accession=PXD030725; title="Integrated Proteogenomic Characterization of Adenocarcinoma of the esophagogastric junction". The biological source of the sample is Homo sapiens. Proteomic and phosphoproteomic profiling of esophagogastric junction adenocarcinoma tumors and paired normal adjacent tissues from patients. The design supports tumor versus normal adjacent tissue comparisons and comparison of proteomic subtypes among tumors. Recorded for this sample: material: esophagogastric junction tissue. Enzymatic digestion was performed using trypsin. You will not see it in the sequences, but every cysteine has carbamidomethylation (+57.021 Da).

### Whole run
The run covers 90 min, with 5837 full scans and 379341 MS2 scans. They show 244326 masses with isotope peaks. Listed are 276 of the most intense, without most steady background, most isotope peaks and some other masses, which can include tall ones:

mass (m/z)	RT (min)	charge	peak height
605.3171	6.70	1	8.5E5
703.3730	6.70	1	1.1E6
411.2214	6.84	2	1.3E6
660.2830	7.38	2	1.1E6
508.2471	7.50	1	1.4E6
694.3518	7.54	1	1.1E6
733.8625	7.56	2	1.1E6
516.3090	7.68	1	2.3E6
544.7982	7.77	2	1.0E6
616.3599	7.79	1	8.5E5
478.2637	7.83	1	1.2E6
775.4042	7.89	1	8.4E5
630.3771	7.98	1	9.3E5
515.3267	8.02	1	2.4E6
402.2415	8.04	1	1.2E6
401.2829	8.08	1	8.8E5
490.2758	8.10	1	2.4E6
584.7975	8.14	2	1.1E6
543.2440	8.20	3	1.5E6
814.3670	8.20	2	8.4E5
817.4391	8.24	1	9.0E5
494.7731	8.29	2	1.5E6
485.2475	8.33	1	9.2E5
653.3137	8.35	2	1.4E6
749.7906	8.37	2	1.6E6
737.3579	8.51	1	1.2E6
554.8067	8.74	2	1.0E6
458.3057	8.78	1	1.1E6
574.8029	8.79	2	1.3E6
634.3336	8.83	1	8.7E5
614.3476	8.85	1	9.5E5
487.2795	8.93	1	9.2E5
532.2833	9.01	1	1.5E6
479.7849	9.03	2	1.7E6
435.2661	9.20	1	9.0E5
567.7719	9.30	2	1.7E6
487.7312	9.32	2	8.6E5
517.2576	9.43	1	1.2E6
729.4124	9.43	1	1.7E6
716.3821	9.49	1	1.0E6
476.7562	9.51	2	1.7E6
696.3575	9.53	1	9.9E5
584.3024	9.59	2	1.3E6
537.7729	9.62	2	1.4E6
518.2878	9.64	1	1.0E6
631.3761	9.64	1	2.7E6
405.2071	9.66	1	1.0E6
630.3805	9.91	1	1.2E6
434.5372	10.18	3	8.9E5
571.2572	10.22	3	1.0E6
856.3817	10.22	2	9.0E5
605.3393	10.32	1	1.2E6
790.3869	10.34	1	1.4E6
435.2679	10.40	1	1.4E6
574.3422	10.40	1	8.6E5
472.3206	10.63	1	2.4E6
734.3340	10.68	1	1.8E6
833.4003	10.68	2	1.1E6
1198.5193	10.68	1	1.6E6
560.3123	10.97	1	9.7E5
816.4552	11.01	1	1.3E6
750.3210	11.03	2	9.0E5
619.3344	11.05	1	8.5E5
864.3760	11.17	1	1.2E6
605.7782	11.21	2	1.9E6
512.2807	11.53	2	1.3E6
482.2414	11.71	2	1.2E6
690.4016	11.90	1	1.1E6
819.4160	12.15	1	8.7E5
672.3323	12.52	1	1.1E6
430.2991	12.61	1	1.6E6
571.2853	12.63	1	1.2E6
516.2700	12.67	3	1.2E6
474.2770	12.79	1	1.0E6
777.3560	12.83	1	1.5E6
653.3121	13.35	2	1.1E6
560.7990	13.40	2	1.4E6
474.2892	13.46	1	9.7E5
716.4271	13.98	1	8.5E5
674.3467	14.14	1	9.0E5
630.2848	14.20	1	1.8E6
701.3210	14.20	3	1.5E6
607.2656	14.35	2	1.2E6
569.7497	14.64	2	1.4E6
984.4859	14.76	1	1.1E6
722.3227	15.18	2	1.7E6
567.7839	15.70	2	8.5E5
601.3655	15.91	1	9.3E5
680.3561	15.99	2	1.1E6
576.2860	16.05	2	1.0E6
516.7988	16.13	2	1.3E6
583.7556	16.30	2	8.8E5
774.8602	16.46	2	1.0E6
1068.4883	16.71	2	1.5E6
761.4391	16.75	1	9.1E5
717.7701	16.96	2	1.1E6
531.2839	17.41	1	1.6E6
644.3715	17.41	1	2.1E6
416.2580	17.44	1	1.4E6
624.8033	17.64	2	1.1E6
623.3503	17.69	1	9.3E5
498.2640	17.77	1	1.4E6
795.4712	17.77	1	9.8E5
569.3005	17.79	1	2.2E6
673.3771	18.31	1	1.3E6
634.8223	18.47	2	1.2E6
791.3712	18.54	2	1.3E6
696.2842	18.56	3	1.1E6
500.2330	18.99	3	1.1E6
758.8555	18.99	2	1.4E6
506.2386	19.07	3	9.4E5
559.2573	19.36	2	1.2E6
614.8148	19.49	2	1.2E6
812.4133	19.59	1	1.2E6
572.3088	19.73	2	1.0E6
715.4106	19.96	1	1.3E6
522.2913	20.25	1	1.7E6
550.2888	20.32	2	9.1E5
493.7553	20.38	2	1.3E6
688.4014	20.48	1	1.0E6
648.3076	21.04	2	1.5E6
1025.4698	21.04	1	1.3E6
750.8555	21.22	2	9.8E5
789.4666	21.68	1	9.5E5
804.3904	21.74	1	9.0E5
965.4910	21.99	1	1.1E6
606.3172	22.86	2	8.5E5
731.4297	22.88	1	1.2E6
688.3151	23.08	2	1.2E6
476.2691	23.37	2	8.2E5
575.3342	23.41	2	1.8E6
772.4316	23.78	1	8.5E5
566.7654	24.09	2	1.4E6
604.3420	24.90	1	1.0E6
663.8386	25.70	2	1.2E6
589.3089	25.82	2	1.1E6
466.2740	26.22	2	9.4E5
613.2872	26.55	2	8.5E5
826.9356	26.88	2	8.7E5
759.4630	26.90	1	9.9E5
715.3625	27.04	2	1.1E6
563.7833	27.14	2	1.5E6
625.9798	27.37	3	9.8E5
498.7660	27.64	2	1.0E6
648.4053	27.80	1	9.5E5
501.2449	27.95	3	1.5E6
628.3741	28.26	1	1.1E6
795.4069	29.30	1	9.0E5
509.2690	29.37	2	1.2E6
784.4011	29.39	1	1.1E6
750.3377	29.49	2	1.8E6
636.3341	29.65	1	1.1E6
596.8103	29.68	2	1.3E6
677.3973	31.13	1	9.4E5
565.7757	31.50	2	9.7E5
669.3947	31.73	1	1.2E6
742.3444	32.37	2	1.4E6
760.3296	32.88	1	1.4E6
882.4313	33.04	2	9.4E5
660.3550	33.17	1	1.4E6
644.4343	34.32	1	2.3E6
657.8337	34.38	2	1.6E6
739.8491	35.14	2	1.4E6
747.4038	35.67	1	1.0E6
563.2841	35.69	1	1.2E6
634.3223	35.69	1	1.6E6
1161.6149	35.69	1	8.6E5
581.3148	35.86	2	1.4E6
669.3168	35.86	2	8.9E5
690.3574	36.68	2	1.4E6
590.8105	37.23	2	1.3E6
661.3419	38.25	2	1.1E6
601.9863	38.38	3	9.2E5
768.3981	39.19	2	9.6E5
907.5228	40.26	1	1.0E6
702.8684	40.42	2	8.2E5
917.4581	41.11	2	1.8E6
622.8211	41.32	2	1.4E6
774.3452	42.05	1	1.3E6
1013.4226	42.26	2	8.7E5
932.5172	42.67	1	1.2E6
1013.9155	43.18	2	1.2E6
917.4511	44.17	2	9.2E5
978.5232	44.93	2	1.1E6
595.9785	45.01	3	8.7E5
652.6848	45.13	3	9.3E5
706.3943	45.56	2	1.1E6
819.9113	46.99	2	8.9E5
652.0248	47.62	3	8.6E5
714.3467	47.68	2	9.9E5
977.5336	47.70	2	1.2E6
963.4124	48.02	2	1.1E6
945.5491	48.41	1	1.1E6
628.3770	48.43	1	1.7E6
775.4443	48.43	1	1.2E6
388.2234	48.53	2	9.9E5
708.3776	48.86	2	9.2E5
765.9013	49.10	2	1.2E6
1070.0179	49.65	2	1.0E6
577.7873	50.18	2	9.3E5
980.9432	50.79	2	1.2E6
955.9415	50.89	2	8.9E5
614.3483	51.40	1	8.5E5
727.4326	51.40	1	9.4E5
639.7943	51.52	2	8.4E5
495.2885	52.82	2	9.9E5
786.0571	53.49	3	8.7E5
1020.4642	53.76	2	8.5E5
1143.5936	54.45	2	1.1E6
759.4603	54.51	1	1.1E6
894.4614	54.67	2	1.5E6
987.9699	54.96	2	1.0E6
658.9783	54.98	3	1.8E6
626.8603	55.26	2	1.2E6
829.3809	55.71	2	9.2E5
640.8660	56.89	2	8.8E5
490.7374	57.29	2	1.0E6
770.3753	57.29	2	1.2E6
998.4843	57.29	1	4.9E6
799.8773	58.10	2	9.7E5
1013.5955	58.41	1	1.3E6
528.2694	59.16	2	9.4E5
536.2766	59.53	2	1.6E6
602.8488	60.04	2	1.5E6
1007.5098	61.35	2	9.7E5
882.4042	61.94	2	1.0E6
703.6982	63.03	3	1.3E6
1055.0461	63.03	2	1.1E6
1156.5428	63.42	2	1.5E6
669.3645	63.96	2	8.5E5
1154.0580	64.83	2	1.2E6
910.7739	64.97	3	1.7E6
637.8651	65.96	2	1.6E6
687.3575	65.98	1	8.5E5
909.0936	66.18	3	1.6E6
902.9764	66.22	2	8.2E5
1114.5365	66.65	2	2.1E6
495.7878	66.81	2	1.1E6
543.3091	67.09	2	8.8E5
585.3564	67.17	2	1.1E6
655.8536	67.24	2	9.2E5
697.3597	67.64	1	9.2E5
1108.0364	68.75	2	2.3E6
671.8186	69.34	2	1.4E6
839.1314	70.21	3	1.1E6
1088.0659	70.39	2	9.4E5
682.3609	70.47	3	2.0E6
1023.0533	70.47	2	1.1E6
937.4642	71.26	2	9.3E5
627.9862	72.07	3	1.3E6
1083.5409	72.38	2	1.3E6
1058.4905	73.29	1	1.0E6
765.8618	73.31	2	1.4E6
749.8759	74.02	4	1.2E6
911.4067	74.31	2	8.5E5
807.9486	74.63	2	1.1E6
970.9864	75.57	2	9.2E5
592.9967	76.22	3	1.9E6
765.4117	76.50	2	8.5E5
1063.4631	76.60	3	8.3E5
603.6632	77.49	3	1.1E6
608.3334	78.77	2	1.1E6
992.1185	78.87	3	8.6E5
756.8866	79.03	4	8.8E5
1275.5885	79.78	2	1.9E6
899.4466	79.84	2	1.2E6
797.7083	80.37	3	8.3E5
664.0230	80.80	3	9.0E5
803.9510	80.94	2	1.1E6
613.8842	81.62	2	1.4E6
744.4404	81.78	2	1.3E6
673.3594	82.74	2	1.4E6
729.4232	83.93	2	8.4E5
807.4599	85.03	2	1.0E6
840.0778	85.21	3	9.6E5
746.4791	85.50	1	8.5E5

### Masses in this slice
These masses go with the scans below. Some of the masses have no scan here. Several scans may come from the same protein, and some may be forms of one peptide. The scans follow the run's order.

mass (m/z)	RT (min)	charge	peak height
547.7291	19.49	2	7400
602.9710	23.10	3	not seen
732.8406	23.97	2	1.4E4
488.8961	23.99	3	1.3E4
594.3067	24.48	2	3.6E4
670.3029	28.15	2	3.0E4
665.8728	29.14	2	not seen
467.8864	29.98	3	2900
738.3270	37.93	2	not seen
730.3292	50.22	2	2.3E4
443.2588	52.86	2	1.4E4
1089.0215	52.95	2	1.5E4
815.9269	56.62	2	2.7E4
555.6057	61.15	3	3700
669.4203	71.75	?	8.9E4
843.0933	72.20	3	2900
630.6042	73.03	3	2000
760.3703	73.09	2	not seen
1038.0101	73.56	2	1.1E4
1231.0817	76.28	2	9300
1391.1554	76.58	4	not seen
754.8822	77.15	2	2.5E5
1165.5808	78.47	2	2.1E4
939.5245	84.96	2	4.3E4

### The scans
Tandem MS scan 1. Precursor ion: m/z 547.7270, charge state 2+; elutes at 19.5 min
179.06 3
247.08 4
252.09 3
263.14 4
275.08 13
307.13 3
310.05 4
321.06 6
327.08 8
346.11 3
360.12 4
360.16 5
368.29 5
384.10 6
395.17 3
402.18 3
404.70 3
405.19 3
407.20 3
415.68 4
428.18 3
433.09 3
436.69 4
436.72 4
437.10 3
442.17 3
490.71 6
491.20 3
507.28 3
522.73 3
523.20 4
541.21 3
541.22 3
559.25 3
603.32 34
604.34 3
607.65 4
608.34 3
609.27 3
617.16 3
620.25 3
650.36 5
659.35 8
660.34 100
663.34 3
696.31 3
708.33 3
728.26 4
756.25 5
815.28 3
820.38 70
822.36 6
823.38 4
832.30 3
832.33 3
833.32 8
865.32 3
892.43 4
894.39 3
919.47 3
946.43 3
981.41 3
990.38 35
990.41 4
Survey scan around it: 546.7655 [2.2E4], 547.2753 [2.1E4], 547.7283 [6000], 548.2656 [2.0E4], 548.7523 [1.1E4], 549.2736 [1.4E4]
Suggested sequence: NCCGPSRPF - 99%
Matched peaks: 263.14 is y2, 275.08 is b2, 402.18 is y7-17^2, 490.71 is y8^2, 603.32 is y5, 660.34 is y6, 815.28 is b7-17, 820.38 is y7

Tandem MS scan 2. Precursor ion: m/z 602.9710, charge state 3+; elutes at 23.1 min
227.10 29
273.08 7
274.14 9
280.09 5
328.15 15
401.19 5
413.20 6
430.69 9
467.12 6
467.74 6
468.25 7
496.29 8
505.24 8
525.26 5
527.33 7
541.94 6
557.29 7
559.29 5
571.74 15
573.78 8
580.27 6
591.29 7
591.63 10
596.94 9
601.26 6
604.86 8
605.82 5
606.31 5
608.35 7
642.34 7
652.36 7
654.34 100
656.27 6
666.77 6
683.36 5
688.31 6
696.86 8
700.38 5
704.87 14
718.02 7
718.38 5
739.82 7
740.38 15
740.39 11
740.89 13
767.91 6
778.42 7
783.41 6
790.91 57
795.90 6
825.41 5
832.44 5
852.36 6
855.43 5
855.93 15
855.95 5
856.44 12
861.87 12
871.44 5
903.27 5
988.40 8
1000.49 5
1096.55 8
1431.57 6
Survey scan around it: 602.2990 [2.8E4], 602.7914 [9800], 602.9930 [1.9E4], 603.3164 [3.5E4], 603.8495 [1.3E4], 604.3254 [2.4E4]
Suggested sequence: PETATPPSRPPPAEGFR - 90%
Matched peaks: 227.10 is b2, 274.14 is int(TAT), 328.15 is b3, 557.29 is y10^2, 605.82 is y11^2, 606.31 is b12-17^2, 654.34 is y12^2, 704.87 is y13^2, 740.39 is y14^2, 740.89 is y14^2 iso1, 790.91 is y15^2, 855.43 is y16^2, 1096.55 is y10-17

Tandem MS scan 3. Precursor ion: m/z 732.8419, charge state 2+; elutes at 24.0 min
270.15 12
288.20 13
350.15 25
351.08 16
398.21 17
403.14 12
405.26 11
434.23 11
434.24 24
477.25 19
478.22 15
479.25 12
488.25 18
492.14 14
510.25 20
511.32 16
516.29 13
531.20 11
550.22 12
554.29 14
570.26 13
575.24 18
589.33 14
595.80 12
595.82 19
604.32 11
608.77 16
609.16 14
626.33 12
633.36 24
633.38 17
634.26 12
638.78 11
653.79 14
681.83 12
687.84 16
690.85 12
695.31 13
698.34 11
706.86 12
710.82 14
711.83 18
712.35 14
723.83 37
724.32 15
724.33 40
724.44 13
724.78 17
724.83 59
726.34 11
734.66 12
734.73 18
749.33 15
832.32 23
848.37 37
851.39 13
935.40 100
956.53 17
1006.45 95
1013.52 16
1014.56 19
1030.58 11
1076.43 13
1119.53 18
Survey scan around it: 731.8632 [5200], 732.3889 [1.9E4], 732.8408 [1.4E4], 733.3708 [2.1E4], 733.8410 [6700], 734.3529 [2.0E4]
Suggested sequence: NCCGPSRPFTLR - 99%
Matched peaks: 288.20 is y2, 492.14 is b4, 595.80 is y10^2, 633.36 is y5, 723.83 is p-18^2, 724.33 is p-17^2, 724.83 is p-17^2 iso1, 832.32 is b7, 956.53 is y8-17, 1030.58 is y9, 1076.43 is b9

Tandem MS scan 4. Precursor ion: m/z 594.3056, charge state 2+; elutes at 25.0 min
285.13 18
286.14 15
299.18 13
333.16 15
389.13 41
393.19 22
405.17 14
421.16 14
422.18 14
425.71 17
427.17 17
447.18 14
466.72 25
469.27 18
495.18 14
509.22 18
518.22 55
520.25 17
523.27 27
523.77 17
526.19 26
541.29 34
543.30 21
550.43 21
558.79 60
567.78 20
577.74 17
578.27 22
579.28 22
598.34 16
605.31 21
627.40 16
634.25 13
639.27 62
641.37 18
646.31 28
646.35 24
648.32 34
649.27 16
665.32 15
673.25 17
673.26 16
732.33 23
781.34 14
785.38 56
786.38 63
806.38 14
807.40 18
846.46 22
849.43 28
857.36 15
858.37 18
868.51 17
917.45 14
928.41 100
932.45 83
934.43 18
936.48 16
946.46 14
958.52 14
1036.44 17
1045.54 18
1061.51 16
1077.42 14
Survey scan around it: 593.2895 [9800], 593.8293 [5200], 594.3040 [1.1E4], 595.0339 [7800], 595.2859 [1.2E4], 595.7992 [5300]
Suggested sequence: AAIFHSDDALK - 99%
Matched peaks: 389.13 is int(SDDA), 393.19 is y7^2, 466.72 is y8^2, 523.27 is y9^2, 558.79 is y10^2, 648.32 is y6, 785.38 is y7, 928.41 is b9, 932.45 is y8, 1045.54 is y9

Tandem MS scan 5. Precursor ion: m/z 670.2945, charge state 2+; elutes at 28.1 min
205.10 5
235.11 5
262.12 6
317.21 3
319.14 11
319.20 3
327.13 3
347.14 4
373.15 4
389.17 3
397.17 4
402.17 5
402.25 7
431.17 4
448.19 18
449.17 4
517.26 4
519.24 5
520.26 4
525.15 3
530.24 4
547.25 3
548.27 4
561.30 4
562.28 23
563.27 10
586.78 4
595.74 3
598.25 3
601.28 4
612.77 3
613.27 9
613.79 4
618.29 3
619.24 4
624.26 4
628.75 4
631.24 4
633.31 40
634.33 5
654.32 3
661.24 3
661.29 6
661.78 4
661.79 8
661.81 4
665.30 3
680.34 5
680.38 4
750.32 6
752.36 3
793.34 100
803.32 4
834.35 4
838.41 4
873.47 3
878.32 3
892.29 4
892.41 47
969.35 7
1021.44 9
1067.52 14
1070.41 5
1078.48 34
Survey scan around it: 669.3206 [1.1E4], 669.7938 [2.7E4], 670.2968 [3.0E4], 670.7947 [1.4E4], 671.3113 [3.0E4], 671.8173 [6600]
Suggested sequence: GGFGEVCACQVR - 99%
Matched peaks: 205.10 is int(GF), 262.12 is b3, 319.14 is b4, 397.17 is y6^2, 402.25 is y3, 448.19 is b5, 547.25 is b6, 562.28 is y4, 613.27 is y10^2, 633.31 is y5, 661.29 is p-18^2, 661.78 is p-17^2, 661.79 is p-18^2 iso1, 793.34 is y6, 892.41 is y7, 1021.44 is y8, 1078.48 is y9

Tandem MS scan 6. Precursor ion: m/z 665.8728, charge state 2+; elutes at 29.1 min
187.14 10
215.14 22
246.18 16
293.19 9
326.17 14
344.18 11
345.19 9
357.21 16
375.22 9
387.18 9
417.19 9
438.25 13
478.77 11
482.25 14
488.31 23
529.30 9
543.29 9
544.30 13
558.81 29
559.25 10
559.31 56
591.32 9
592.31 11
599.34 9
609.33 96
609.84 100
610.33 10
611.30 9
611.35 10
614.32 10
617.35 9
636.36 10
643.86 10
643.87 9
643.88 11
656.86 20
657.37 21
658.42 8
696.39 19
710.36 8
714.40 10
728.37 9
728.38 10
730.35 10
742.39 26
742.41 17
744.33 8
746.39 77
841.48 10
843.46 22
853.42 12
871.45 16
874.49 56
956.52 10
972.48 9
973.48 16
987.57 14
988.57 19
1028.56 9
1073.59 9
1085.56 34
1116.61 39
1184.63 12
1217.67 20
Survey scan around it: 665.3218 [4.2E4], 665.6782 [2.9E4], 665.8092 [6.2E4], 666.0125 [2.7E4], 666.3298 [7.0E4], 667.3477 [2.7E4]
Suggested sequence: ITELKEEIEVK - 99%
Matched peaks: 187.14 is a2, 215.14 is b2, 246.18 is y2, 293.19 is b5^2, 326.17 is b3-18, 344.18 is b3, 357.21 is y3-18, 375.22 is y3, 387.18 is int(KEE), 478.77 is b8^2, 488.31 is y4, 543.29 is b9^2, 558.81 is y9^2, 599.34 is y5-18, 609.33 is y10^2, 609.84 is y10^2 iso1, 617.35 is y5, 656.86 is p-18^2, 657.37 is p-17^2, 696.39 is b6-18, 714.40 is b6, 728.38 is y6-18, 746.39 is y6, 843.46 is b7, 874.49 is y7, 956.52 is b8, 987.57 is y8, 1085.56 is b9, 1116.61 is y9, 1184.63 is b10, 1217.67 is y10

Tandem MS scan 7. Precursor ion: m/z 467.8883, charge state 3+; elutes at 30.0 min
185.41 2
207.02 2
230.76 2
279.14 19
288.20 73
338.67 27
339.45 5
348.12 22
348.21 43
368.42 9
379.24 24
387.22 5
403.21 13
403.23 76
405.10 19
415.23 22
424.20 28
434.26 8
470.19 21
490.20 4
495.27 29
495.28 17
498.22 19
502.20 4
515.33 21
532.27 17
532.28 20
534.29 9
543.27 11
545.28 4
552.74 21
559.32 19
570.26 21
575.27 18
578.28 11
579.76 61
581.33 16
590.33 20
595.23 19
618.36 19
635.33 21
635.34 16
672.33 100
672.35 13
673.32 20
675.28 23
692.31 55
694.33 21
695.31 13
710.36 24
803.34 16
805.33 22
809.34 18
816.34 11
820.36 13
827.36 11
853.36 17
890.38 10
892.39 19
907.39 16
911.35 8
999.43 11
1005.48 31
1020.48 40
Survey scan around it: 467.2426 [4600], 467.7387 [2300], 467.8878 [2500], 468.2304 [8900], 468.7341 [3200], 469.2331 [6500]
Suggested sequence: FPHISQCEDLR - 99%
Matched peaks: 288.20 is y2, 403.23 is y3, 405.10 is int(CED), 495.27 is b4, 532.27 is y4, 570.26 is y9-18^2, 675.28 is y5-17, 692.31 is y5, 710.36 is b6, 803.34 is y6-17, 820.36 is y6, 853.36 is b7-17, 890.38 is y7-17, 907.39 is y7, 999.43 is b8, 1020.48 is y8

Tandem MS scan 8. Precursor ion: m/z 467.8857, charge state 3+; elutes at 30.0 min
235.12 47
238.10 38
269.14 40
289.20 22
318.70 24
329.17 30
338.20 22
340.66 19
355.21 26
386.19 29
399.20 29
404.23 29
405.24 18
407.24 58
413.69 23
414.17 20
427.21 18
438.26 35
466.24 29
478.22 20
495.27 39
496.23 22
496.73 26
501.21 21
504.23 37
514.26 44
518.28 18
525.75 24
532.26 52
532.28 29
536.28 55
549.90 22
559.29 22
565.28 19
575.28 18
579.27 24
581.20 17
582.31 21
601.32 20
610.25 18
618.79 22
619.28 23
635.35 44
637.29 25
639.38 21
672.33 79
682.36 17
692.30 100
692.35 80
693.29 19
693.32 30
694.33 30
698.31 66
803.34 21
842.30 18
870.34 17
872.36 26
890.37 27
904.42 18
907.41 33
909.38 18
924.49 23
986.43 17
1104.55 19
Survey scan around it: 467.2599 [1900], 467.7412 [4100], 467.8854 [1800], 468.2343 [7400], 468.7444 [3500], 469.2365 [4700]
Same precursor as scan 7 and at about the same time. Recurring here: scan 7's b4, y4, y5 and y7.
Suggested sequence: FPHISQCEDLR - 98%
Matched peaks: 495.27 is b4, 514.26 is y4-18, 532.28 is y4, 579.27 is y9^2, 582.31 is b5, 618.79 is y10-18^2, 619.28 is y10-17^2, 692.30 is y5, 692.35 is b6-18, 803.34 is y6-17, 890.37 is y7-17, 907.41 is y7

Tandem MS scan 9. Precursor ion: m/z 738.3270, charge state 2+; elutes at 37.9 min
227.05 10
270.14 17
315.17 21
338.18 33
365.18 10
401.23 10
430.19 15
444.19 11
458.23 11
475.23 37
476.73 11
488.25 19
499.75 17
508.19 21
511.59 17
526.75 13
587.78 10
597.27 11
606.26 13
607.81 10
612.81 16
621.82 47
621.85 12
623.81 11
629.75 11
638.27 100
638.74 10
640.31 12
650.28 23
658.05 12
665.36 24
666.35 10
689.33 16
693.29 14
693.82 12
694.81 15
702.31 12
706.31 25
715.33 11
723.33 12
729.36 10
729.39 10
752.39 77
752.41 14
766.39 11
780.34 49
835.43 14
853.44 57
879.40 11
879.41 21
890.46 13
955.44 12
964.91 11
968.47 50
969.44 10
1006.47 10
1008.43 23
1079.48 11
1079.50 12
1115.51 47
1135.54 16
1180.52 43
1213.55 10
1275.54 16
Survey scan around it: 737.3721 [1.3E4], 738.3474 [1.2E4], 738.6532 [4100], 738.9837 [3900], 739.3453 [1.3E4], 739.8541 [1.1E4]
Suggested sequence: SLCM[Oxidation]DTSLDVYR - 99%
Matched peaks: 338.18 is y2, 508.19 is b4, 629.75 is y10-17^2, 638.27 is y10^2, 665.36 is y5, 694.81 is y11^2, 752.39 is y6, 835.43 is y7-18, 853.44 is y7, 968.47 is y8, 1115.51 is y9, 1275.54 is y10

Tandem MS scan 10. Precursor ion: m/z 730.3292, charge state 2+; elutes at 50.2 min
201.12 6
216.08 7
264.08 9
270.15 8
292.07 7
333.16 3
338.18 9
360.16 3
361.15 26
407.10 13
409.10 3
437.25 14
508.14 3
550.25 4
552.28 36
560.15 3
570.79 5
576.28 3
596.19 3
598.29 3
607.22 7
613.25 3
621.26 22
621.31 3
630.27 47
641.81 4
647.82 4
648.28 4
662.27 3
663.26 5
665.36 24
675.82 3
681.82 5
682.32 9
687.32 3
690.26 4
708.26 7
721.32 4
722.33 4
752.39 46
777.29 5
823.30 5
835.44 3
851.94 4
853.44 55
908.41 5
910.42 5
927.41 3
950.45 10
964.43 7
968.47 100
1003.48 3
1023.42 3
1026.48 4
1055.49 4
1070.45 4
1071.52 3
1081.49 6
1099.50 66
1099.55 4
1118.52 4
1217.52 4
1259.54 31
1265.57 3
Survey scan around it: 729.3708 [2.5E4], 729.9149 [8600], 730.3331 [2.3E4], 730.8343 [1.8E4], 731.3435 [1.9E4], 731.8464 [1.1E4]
Compared with scan 9, this peptide measures about 16.00 Da lighter. Shared peaks include scan 9's y2, y5, y6, y7 and y8. Moved by the same mass, divided by the ion's charge: scan 9's y9 to 1099.50, y10 to 1259.54, y10^2 to 630.27.
Suggested sequence: SLCMDTSLDVYR - 99%
Matched peaks: 201.12 is b2, 333.16 is a3, 338.18 is y2, 361.15 is b3, 407.10 is int(CMD), 437.25 is y3, 550.25 is y9^2, 552.28 is y4, 607.22 is b5, 621.26 is y10-18^2, 630.27 is y10^2, 665.36 is y5, 690.26 is b6-18, 708.26 is b6, 721.32 is p-18^2, 752.39 is y6, 777.29 is b7-18, 853.44 is y7, 950.45 is y8-18, 968.47 is y8, 1023.42 is b9, 1081.49 is y9-18, 1099.50 is y9, 1259.54 is y10

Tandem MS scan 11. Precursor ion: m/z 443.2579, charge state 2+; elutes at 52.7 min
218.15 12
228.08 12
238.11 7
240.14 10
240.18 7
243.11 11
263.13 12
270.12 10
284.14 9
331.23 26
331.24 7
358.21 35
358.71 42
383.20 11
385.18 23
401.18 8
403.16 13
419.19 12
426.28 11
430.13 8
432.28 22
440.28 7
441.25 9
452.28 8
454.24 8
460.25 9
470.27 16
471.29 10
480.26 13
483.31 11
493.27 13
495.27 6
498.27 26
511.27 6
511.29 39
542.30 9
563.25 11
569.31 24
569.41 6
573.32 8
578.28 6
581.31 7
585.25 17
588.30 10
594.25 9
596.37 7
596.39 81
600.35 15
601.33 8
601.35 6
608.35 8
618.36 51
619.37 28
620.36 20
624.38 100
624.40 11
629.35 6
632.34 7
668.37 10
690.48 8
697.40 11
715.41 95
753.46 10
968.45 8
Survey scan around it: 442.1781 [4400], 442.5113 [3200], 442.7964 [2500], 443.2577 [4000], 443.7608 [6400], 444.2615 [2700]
Suggested sequence: GLPWTLAK - 85% or other - 15%
Matched peaks: 218.15 is y2, 331.23 is y3, 358.21 is y6^2, 385.18 is int(PWT), 432.28 is y4, 454.24 is b4, 498.27 is int(LPWT), 569.31 is int(PWTLA), 600.35 is y5-18, 601.33 is y5-17, 618.36 is y5, 668.37 is b6, 697.40 is y6-18, 715.41 is y6

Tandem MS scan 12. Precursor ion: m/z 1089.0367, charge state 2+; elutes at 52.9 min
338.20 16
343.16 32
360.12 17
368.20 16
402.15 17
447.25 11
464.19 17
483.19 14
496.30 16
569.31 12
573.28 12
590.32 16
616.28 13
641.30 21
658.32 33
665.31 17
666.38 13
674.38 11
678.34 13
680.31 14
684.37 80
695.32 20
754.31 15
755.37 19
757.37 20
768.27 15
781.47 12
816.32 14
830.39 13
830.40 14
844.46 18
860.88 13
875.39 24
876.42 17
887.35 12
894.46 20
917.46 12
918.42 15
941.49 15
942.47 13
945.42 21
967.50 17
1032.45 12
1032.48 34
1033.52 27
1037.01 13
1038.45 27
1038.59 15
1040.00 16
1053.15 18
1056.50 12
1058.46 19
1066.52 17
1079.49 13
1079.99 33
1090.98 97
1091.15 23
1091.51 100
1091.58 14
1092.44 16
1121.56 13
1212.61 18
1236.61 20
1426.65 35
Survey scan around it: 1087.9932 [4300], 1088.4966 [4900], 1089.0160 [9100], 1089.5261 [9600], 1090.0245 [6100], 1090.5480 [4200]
Suggested sequence: LPLCSLPGEPGN[Deamidated]GPDQQLQR - 35% or other - 65%
Matched peaks: 684.37 is b6, 918.42 is y17-18^2, 941.49 is y8, 967.50 is b9, 1032.48 is y19^2, 1056.50 is y9, 1121.56 is b11, 1236.61 is b12

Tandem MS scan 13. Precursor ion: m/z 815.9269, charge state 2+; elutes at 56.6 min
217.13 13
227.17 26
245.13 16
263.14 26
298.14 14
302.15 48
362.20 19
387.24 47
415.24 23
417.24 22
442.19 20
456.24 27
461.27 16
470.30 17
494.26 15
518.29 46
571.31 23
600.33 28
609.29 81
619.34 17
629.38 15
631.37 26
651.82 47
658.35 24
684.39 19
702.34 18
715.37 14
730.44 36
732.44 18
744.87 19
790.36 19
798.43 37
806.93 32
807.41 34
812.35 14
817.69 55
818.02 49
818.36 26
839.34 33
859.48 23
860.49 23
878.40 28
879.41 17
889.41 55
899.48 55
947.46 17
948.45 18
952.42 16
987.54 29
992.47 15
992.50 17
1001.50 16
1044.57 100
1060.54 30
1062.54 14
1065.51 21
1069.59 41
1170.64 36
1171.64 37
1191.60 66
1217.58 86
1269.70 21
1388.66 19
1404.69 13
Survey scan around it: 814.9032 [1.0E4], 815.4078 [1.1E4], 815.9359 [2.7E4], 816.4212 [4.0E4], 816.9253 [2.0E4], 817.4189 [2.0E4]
Suggested sequence: IIDNMGQEVITLER - 99%
Matched peaks: 227.17 is b2, 417.24 is y3, 456.24 is b4, 518.29 is y4, 631.37 is y5, 730.44 is y6, 806.93 is p-18^2, 807.41 is p-17^2, 859.48 is y7, 860.49 is y7 iso1, 987.54 is y8, 1044.57 is y9, 1404.69 is y12

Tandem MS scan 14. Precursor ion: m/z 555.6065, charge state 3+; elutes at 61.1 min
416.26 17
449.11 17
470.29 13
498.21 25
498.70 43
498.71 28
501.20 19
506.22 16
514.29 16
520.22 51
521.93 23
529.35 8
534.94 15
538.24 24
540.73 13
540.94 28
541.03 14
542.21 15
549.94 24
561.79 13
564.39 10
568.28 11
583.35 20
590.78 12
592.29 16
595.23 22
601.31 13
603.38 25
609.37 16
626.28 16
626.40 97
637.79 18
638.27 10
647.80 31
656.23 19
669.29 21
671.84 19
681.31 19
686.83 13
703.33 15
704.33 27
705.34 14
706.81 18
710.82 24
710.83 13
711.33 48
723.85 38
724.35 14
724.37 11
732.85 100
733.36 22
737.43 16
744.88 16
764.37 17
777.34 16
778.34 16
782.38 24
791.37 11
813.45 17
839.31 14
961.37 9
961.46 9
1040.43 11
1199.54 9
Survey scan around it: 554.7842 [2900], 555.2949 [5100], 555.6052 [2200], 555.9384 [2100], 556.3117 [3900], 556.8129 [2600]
Suggested sequence: TVGIDDLTGEPLIQR with a calcium ion in place of two protons (+37.947 Da); the site is not settled - 90%
Matched peaks: 416.26 is y3, 521.93 is y14^3, 529.35 is y4, 549.94 is p-17^3, 609.37 is y5-17, 626.40 is y5, 647.80 is y11^2, 704.33 is y12^2, 723.85 is y13-18^2, 724.35 is y13-17^2, 732.85 is y13^2, 737.43 is y6-18, 782.38 is y14^2

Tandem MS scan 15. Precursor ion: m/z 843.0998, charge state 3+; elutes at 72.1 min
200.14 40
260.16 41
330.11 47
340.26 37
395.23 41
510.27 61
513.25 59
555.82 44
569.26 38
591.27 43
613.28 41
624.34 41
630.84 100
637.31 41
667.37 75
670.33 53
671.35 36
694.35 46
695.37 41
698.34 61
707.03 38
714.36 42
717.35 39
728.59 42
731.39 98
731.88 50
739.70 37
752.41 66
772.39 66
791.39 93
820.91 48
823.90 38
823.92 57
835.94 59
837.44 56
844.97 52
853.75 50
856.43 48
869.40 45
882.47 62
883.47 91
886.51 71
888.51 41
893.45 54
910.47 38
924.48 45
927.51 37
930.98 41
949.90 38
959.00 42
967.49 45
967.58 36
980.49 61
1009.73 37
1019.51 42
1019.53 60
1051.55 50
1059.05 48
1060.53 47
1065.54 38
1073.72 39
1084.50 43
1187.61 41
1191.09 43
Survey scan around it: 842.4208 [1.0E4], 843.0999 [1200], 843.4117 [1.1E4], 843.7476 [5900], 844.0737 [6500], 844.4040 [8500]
Suggested sequence: GVGPVKENDEIEAGIHGLVSMTFK - 90%
Matched peaks: 395.23 is y3, 510.27 is y9^2, 513.25 is b10^2, 630.84 is y12^2, 667.37 is b7, 694.35 is y6-18, 698.34 is b14^2, 882.47 is y8, 1019.53 is y9, 1191.09 is b23^2

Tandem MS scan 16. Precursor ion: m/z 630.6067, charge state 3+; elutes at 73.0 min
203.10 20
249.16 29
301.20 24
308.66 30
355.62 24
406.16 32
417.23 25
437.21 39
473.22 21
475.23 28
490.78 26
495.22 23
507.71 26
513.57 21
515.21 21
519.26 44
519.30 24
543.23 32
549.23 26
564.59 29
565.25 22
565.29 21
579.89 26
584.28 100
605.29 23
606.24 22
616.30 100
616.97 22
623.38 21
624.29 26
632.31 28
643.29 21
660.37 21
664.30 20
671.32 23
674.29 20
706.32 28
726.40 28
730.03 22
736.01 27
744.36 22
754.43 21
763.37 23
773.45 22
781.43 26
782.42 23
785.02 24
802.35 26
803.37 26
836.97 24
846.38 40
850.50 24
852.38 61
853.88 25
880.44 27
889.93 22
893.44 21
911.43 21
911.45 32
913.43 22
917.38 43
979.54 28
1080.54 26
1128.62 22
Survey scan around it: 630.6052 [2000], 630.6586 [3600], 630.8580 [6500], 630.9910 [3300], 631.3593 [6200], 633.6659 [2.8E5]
Suggested sequence: GEPFHEYLDSMFFDR - 90%
Matched peaks: 437.21 is y3, 584.28 is y4, 802.35 is y6, 852.38 is y13^2, 917.38 is y7

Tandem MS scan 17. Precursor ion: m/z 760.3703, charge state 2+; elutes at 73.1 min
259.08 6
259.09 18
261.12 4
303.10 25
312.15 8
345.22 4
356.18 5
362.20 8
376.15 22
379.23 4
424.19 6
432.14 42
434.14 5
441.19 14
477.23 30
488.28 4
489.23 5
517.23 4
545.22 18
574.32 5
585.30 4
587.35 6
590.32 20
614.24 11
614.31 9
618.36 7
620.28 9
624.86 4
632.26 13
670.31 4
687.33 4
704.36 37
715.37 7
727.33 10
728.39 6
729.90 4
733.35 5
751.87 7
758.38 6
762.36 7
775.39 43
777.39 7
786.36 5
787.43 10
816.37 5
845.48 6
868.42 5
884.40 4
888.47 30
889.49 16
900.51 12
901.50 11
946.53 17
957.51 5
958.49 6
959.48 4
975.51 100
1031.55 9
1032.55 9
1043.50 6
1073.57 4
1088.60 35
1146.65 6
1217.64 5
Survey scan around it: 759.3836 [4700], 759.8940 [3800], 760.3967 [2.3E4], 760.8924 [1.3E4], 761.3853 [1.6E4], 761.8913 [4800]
Suggested sequence: [Acetyl]-MEEISLANLDTNK - 99%
Matched peaks: 259.09 is int(EE), 303.10 is b2, 362.20 is y3, 432.14 is b3, 477.23 is y4, 517.23 is a4, 545.22 is b4, 590.32 is y5, 614.24 is b5-18, 632.26 is b5, 687.33 is y6-17, 704.36 is y6, 727.33 is b6-18, 751.87 is p-17^2, 758.38 is y7-17, 775.39 is y7, 816.37 is b7, 888.47 is y8, 957.51 is y9-18, 958.49 is y9-17, 975.51 is y9, 1043.50 is b9, 1088.60 is y10, 1217.64 is y11
Apparently also in the isolation window: M[Oxidation]LDLMLEAVNNIK, charge 2, m/z 760.40; its peaks: 261.12 is b2, 489.23 is b4, 587.35 is y5, 620.28 is b5, 787.43 is y7, 900.51 is y8, 1031.55 is y9

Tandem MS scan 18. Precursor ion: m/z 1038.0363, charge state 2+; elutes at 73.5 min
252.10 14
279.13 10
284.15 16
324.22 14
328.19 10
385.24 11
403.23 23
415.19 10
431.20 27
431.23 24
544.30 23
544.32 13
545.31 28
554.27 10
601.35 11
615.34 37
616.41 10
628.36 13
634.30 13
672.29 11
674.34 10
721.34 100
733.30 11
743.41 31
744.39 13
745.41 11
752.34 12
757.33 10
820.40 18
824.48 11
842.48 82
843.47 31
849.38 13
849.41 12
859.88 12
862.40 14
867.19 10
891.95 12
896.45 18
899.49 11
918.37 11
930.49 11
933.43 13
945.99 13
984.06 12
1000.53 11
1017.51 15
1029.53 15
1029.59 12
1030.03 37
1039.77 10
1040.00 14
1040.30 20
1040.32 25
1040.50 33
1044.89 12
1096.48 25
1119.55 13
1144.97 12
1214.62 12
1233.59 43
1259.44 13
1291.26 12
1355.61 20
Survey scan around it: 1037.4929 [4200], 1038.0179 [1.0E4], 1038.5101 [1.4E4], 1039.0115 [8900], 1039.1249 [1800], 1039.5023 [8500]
Suggested sequence: SPVFIAQVGQDLVSQTEEK - 99%
Matched peaks: 431.23 is b4, 544.32 is b5, 615.34 is b6, 634.30 is y5, 721.34 is y6, 743.41 is b7, 820.40 is y7, 824.48 is b8-18, 842.48 is b8, 896.45 is y16^2, 899.49 is b9, 945.99 is y17^2, 1029.53 is p-17^2, 1030.03 is p-17^2 iso1, 1233.59 is y11

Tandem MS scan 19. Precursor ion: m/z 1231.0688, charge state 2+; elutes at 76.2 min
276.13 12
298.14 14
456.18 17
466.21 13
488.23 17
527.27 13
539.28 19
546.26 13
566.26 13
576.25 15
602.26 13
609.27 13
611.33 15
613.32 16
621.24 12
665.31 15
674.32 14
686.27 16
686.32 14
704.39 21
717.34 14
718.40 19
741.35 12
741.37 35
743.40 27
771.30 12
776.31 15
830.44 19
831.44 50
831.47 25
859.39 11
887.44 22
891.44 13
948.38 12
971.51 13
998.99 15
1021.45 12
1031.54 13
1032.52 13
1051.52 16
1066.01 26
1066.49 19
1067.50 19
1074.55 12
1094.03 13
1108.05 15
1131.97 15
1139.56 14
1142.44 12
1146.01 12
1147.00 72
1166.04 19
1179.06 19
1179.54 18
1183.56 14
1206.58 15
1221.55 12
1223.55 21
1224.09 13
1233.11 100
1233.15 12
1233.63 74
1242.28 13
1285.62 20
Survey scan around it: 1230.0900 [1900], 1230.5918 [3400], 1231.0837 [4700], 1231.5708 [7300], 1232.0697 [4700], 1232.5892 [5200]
Suggested sequence: AVPEAAAMDYVGGYALCLDM[Oxidation]TAR - 60% or other - 40%
Matched peaks: 539.28 is b6, 609.27 is y5, 1066.49 is y9, 1067.50 is y9 iso1, 1146.01 is y21^2

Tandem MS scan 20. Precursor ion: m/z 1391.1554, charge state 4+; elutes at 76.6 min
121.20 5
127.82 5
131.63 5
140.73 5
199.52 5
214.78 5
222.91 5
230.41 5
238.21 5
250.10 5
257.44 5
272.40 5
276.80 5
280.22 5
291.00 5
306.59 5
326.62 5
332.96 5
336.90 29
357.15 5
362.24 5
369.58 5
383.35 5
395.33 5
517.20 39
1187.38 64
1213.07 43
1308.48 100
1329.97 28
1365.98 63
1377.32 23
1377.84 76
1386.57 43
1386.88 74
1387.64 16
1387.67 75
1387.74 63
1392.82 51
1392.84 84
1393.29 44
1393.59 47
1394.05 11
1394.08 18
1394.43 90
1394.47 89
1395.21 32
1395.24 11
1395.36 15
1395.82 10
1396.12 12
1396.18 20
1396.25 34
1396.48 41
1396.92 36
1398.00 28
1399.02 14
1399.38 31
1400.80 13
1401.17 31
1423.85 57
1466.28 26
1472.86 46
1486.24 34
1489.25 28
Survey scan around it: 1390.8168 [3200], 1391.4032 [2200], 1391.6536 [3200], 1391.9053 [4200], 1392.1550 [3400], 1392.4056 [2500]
Suggested sequence: unknown

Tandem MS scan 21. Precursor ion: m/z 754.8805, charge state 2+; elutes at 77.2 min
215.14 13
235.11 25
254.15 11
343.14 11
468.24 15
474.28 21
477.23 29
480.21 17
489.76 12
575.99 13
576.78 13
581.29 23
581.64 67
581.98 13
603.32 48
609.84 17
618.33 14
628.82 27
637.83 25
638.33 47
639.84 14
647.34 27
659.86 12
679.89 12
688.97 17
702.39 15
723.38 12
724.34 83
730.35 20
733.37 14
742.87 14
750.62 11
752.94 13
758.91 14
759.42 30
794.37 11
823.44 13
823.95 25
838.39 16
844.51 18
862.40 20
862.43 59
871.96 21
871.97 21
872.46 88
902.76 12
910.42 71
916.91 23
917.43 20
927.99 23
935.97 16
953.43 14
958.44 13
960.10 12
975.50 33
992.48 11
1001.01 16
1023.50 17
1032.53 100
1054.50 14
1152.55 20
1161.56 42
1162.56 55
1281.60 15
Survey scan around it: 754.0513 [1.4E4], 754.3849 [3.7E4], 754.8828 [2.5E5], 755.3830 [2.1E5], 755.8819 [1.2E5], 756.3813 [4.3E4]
Suggested sequence: unassigned

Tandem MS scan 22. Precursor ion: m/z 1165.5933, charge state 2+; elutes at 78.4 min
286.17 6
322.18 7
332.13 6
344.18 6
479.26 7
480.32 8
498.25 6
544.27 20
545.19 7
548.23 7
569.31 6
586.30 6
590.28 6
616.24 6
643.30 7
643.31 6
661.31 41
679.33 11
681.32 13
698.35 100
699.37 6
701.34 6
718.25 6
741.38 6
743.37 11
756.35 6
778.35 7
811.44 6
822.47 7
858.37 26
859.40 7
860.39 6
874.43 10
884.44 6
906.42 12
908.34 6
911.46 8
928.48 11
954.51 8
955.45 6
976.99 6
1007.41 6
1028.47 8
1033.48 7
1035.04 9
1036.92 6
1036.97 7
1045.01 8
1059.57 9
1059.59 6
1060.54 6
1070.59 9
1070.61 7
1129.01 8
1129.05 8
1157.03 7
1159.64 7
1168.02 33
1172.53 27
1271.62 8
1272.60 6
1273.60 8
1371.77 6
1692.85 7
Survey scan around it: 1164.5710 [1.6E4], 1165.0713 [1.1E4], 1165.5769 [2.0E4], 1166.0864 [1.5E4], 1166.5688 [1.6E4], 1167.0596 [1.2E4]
Suggested sequence: TELATYPGIIVSNICPGPVQSN - 90%
Matched peaks: 344.18 is b3, 479.26 is int(PGPVQ), 480.32 is int(PGIIV), 498.25 is b5-18, 544.27 is y5, 661.31 is b6-18, 679.33 is b6, 681.32 is y7-17, 698.35 is y7, 858.37 is y8, 928.48 is b9-18, 1059.57 is b10, 1172.53 is y11, 1271.62 is y12

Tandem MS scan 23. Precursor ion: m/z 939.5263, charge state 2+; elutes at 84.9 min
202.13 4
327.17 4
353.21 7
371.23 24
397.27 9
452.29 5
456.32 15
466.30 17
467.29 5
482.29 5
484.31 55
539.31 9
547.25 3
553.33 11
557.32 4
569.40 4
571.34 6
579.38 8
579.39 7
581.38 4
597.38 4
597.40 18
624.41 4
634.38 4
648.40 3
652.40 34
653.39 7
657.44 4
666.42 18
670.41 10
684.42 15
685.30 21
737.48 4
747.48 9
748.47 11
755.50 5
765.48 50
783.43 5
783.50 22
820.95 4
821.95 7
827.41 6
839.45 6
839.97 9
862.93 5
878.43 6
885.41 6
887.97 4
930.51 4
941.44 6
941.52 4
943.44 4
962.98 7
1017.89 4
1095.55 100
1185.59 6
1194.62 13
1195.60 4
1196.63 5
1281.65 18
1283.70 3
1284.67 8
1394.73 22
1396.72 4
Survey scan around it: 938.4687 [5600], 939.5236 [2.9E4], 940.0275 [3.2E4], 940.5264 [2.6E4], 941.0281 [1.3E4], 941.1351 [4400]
Suggested sequence: SILGIISVPLSIGYCASK - 90%
Matched peaks: 353.21 is b4-18, 371.23 is b4, 456.32 is a5, 466.30 is b5-18, 484.31 is b5, 569.40 is a6, 579.39 is b6-18, 597.40 is b6, 666.42 is b7-18, 684.42 is b7, 685.30 is y6, 755.50 is a8, 765.48 is b8-18, 783.50 is b8, 839.45 is y16^2, 885.41 is y8, 930.51 is p-18^2, 1095.55 is y10, 1194.62 is y11, 1281.65 is y12, 1394.73 is y13

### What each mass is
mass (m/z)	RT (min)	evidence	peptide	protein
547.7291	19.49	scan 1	NCCGPSRPF	PLSCR1
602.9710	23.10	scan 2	PETATPPSRPPPAEGFR	NUDT19
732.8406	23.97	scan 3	NCCGPSRPFTLR	PLSCR1
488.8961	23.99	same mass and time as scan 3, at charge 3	NCCGPSRPFTLR	PLSCR1
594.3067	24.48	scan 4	AAIFHSDDALK	SLC12A6
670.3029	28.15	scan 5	GGFGEVCACQVR	GRK5 (or a close relative)
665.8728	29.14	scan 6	ITELKEEIEVK	PFDN4
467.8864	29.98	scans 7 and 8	FPHISQCEDLR	GRK5
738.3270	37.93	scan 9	SLCM[Oxidation]DTSLDVYR	DHRS7
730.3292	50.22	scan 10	SLCMDTSLDVYR	DHRS7
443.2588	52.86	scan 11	GLPWTLAK	FAHD1
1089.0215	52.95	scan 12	LPLCSLPGEPGN[Deamidated]GPDQQLQR (only a guess)	ATXN7L3B, if the peptide is right
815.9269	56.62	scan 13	IIDNMGQEVITLER	PLSCR1
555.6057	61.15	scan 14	TVGIDDLTGEPLIQR, carrying a calcium ion in place of two protons (+37.947 Da) at an undetermined site	AK3
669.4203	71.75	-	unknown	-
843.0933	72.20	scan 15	GVGPVKENDEIEAGIHGLVSMTFK	FAHD1
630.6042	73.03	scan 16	GEPFHEYLDSMFFDR	GRK5
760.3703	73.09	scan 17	[Acetyl]-MEEISLANLDTNK	ATXN7L3B
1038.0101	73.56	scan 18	SPVFIAQVGQDLVSQTEEK	GRK5
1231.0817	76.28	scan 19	AVPEAAAMDYVGGYALCLDM[Oxidation]TAR (uncertain)	FAHD1, if the peptide is right
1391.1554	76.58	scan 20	unknown	-
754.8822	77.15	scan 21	unknown	-
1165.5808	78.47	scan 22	TELATYPGIIVSNICPGPVQSN	DHRS7
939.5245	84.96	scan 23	SILGIISVPLSIGYCASK	DHRS7

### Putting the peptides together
- Scans 1, 3 and 13: 3 peptides of Phospholipid scramblase 1 (PLSCR1, O15162). These scans cover residues 152-177 of its 318 residues.
- Scans 5, 7, 8, 16 and 18: 4 peptides of G protein-coupled receptor kinase 5 (GRK5, P34947). These scans cover residues 36-46, 114-132, 155-169 and 195-206 of its 590 residues. 1 of the peptides could also come from a close relative.
- Scans 9, 10, 22 and 23: 3 peptides of Dehydrogenase/reductase SDR family member 7 (DHRS7, Q9Y394). These scans cover residues 145-156, 190-207 and 219-240 of its 339 residues.
- Scans 11 and 15: 2 peptides of Oxaloacetate tautomerase FAHD1, mitochondrial (FAHD1, Q6P587). These scans cover residues 113-120 and 192-215 of its 221 residues. Scan 19 may belong here too.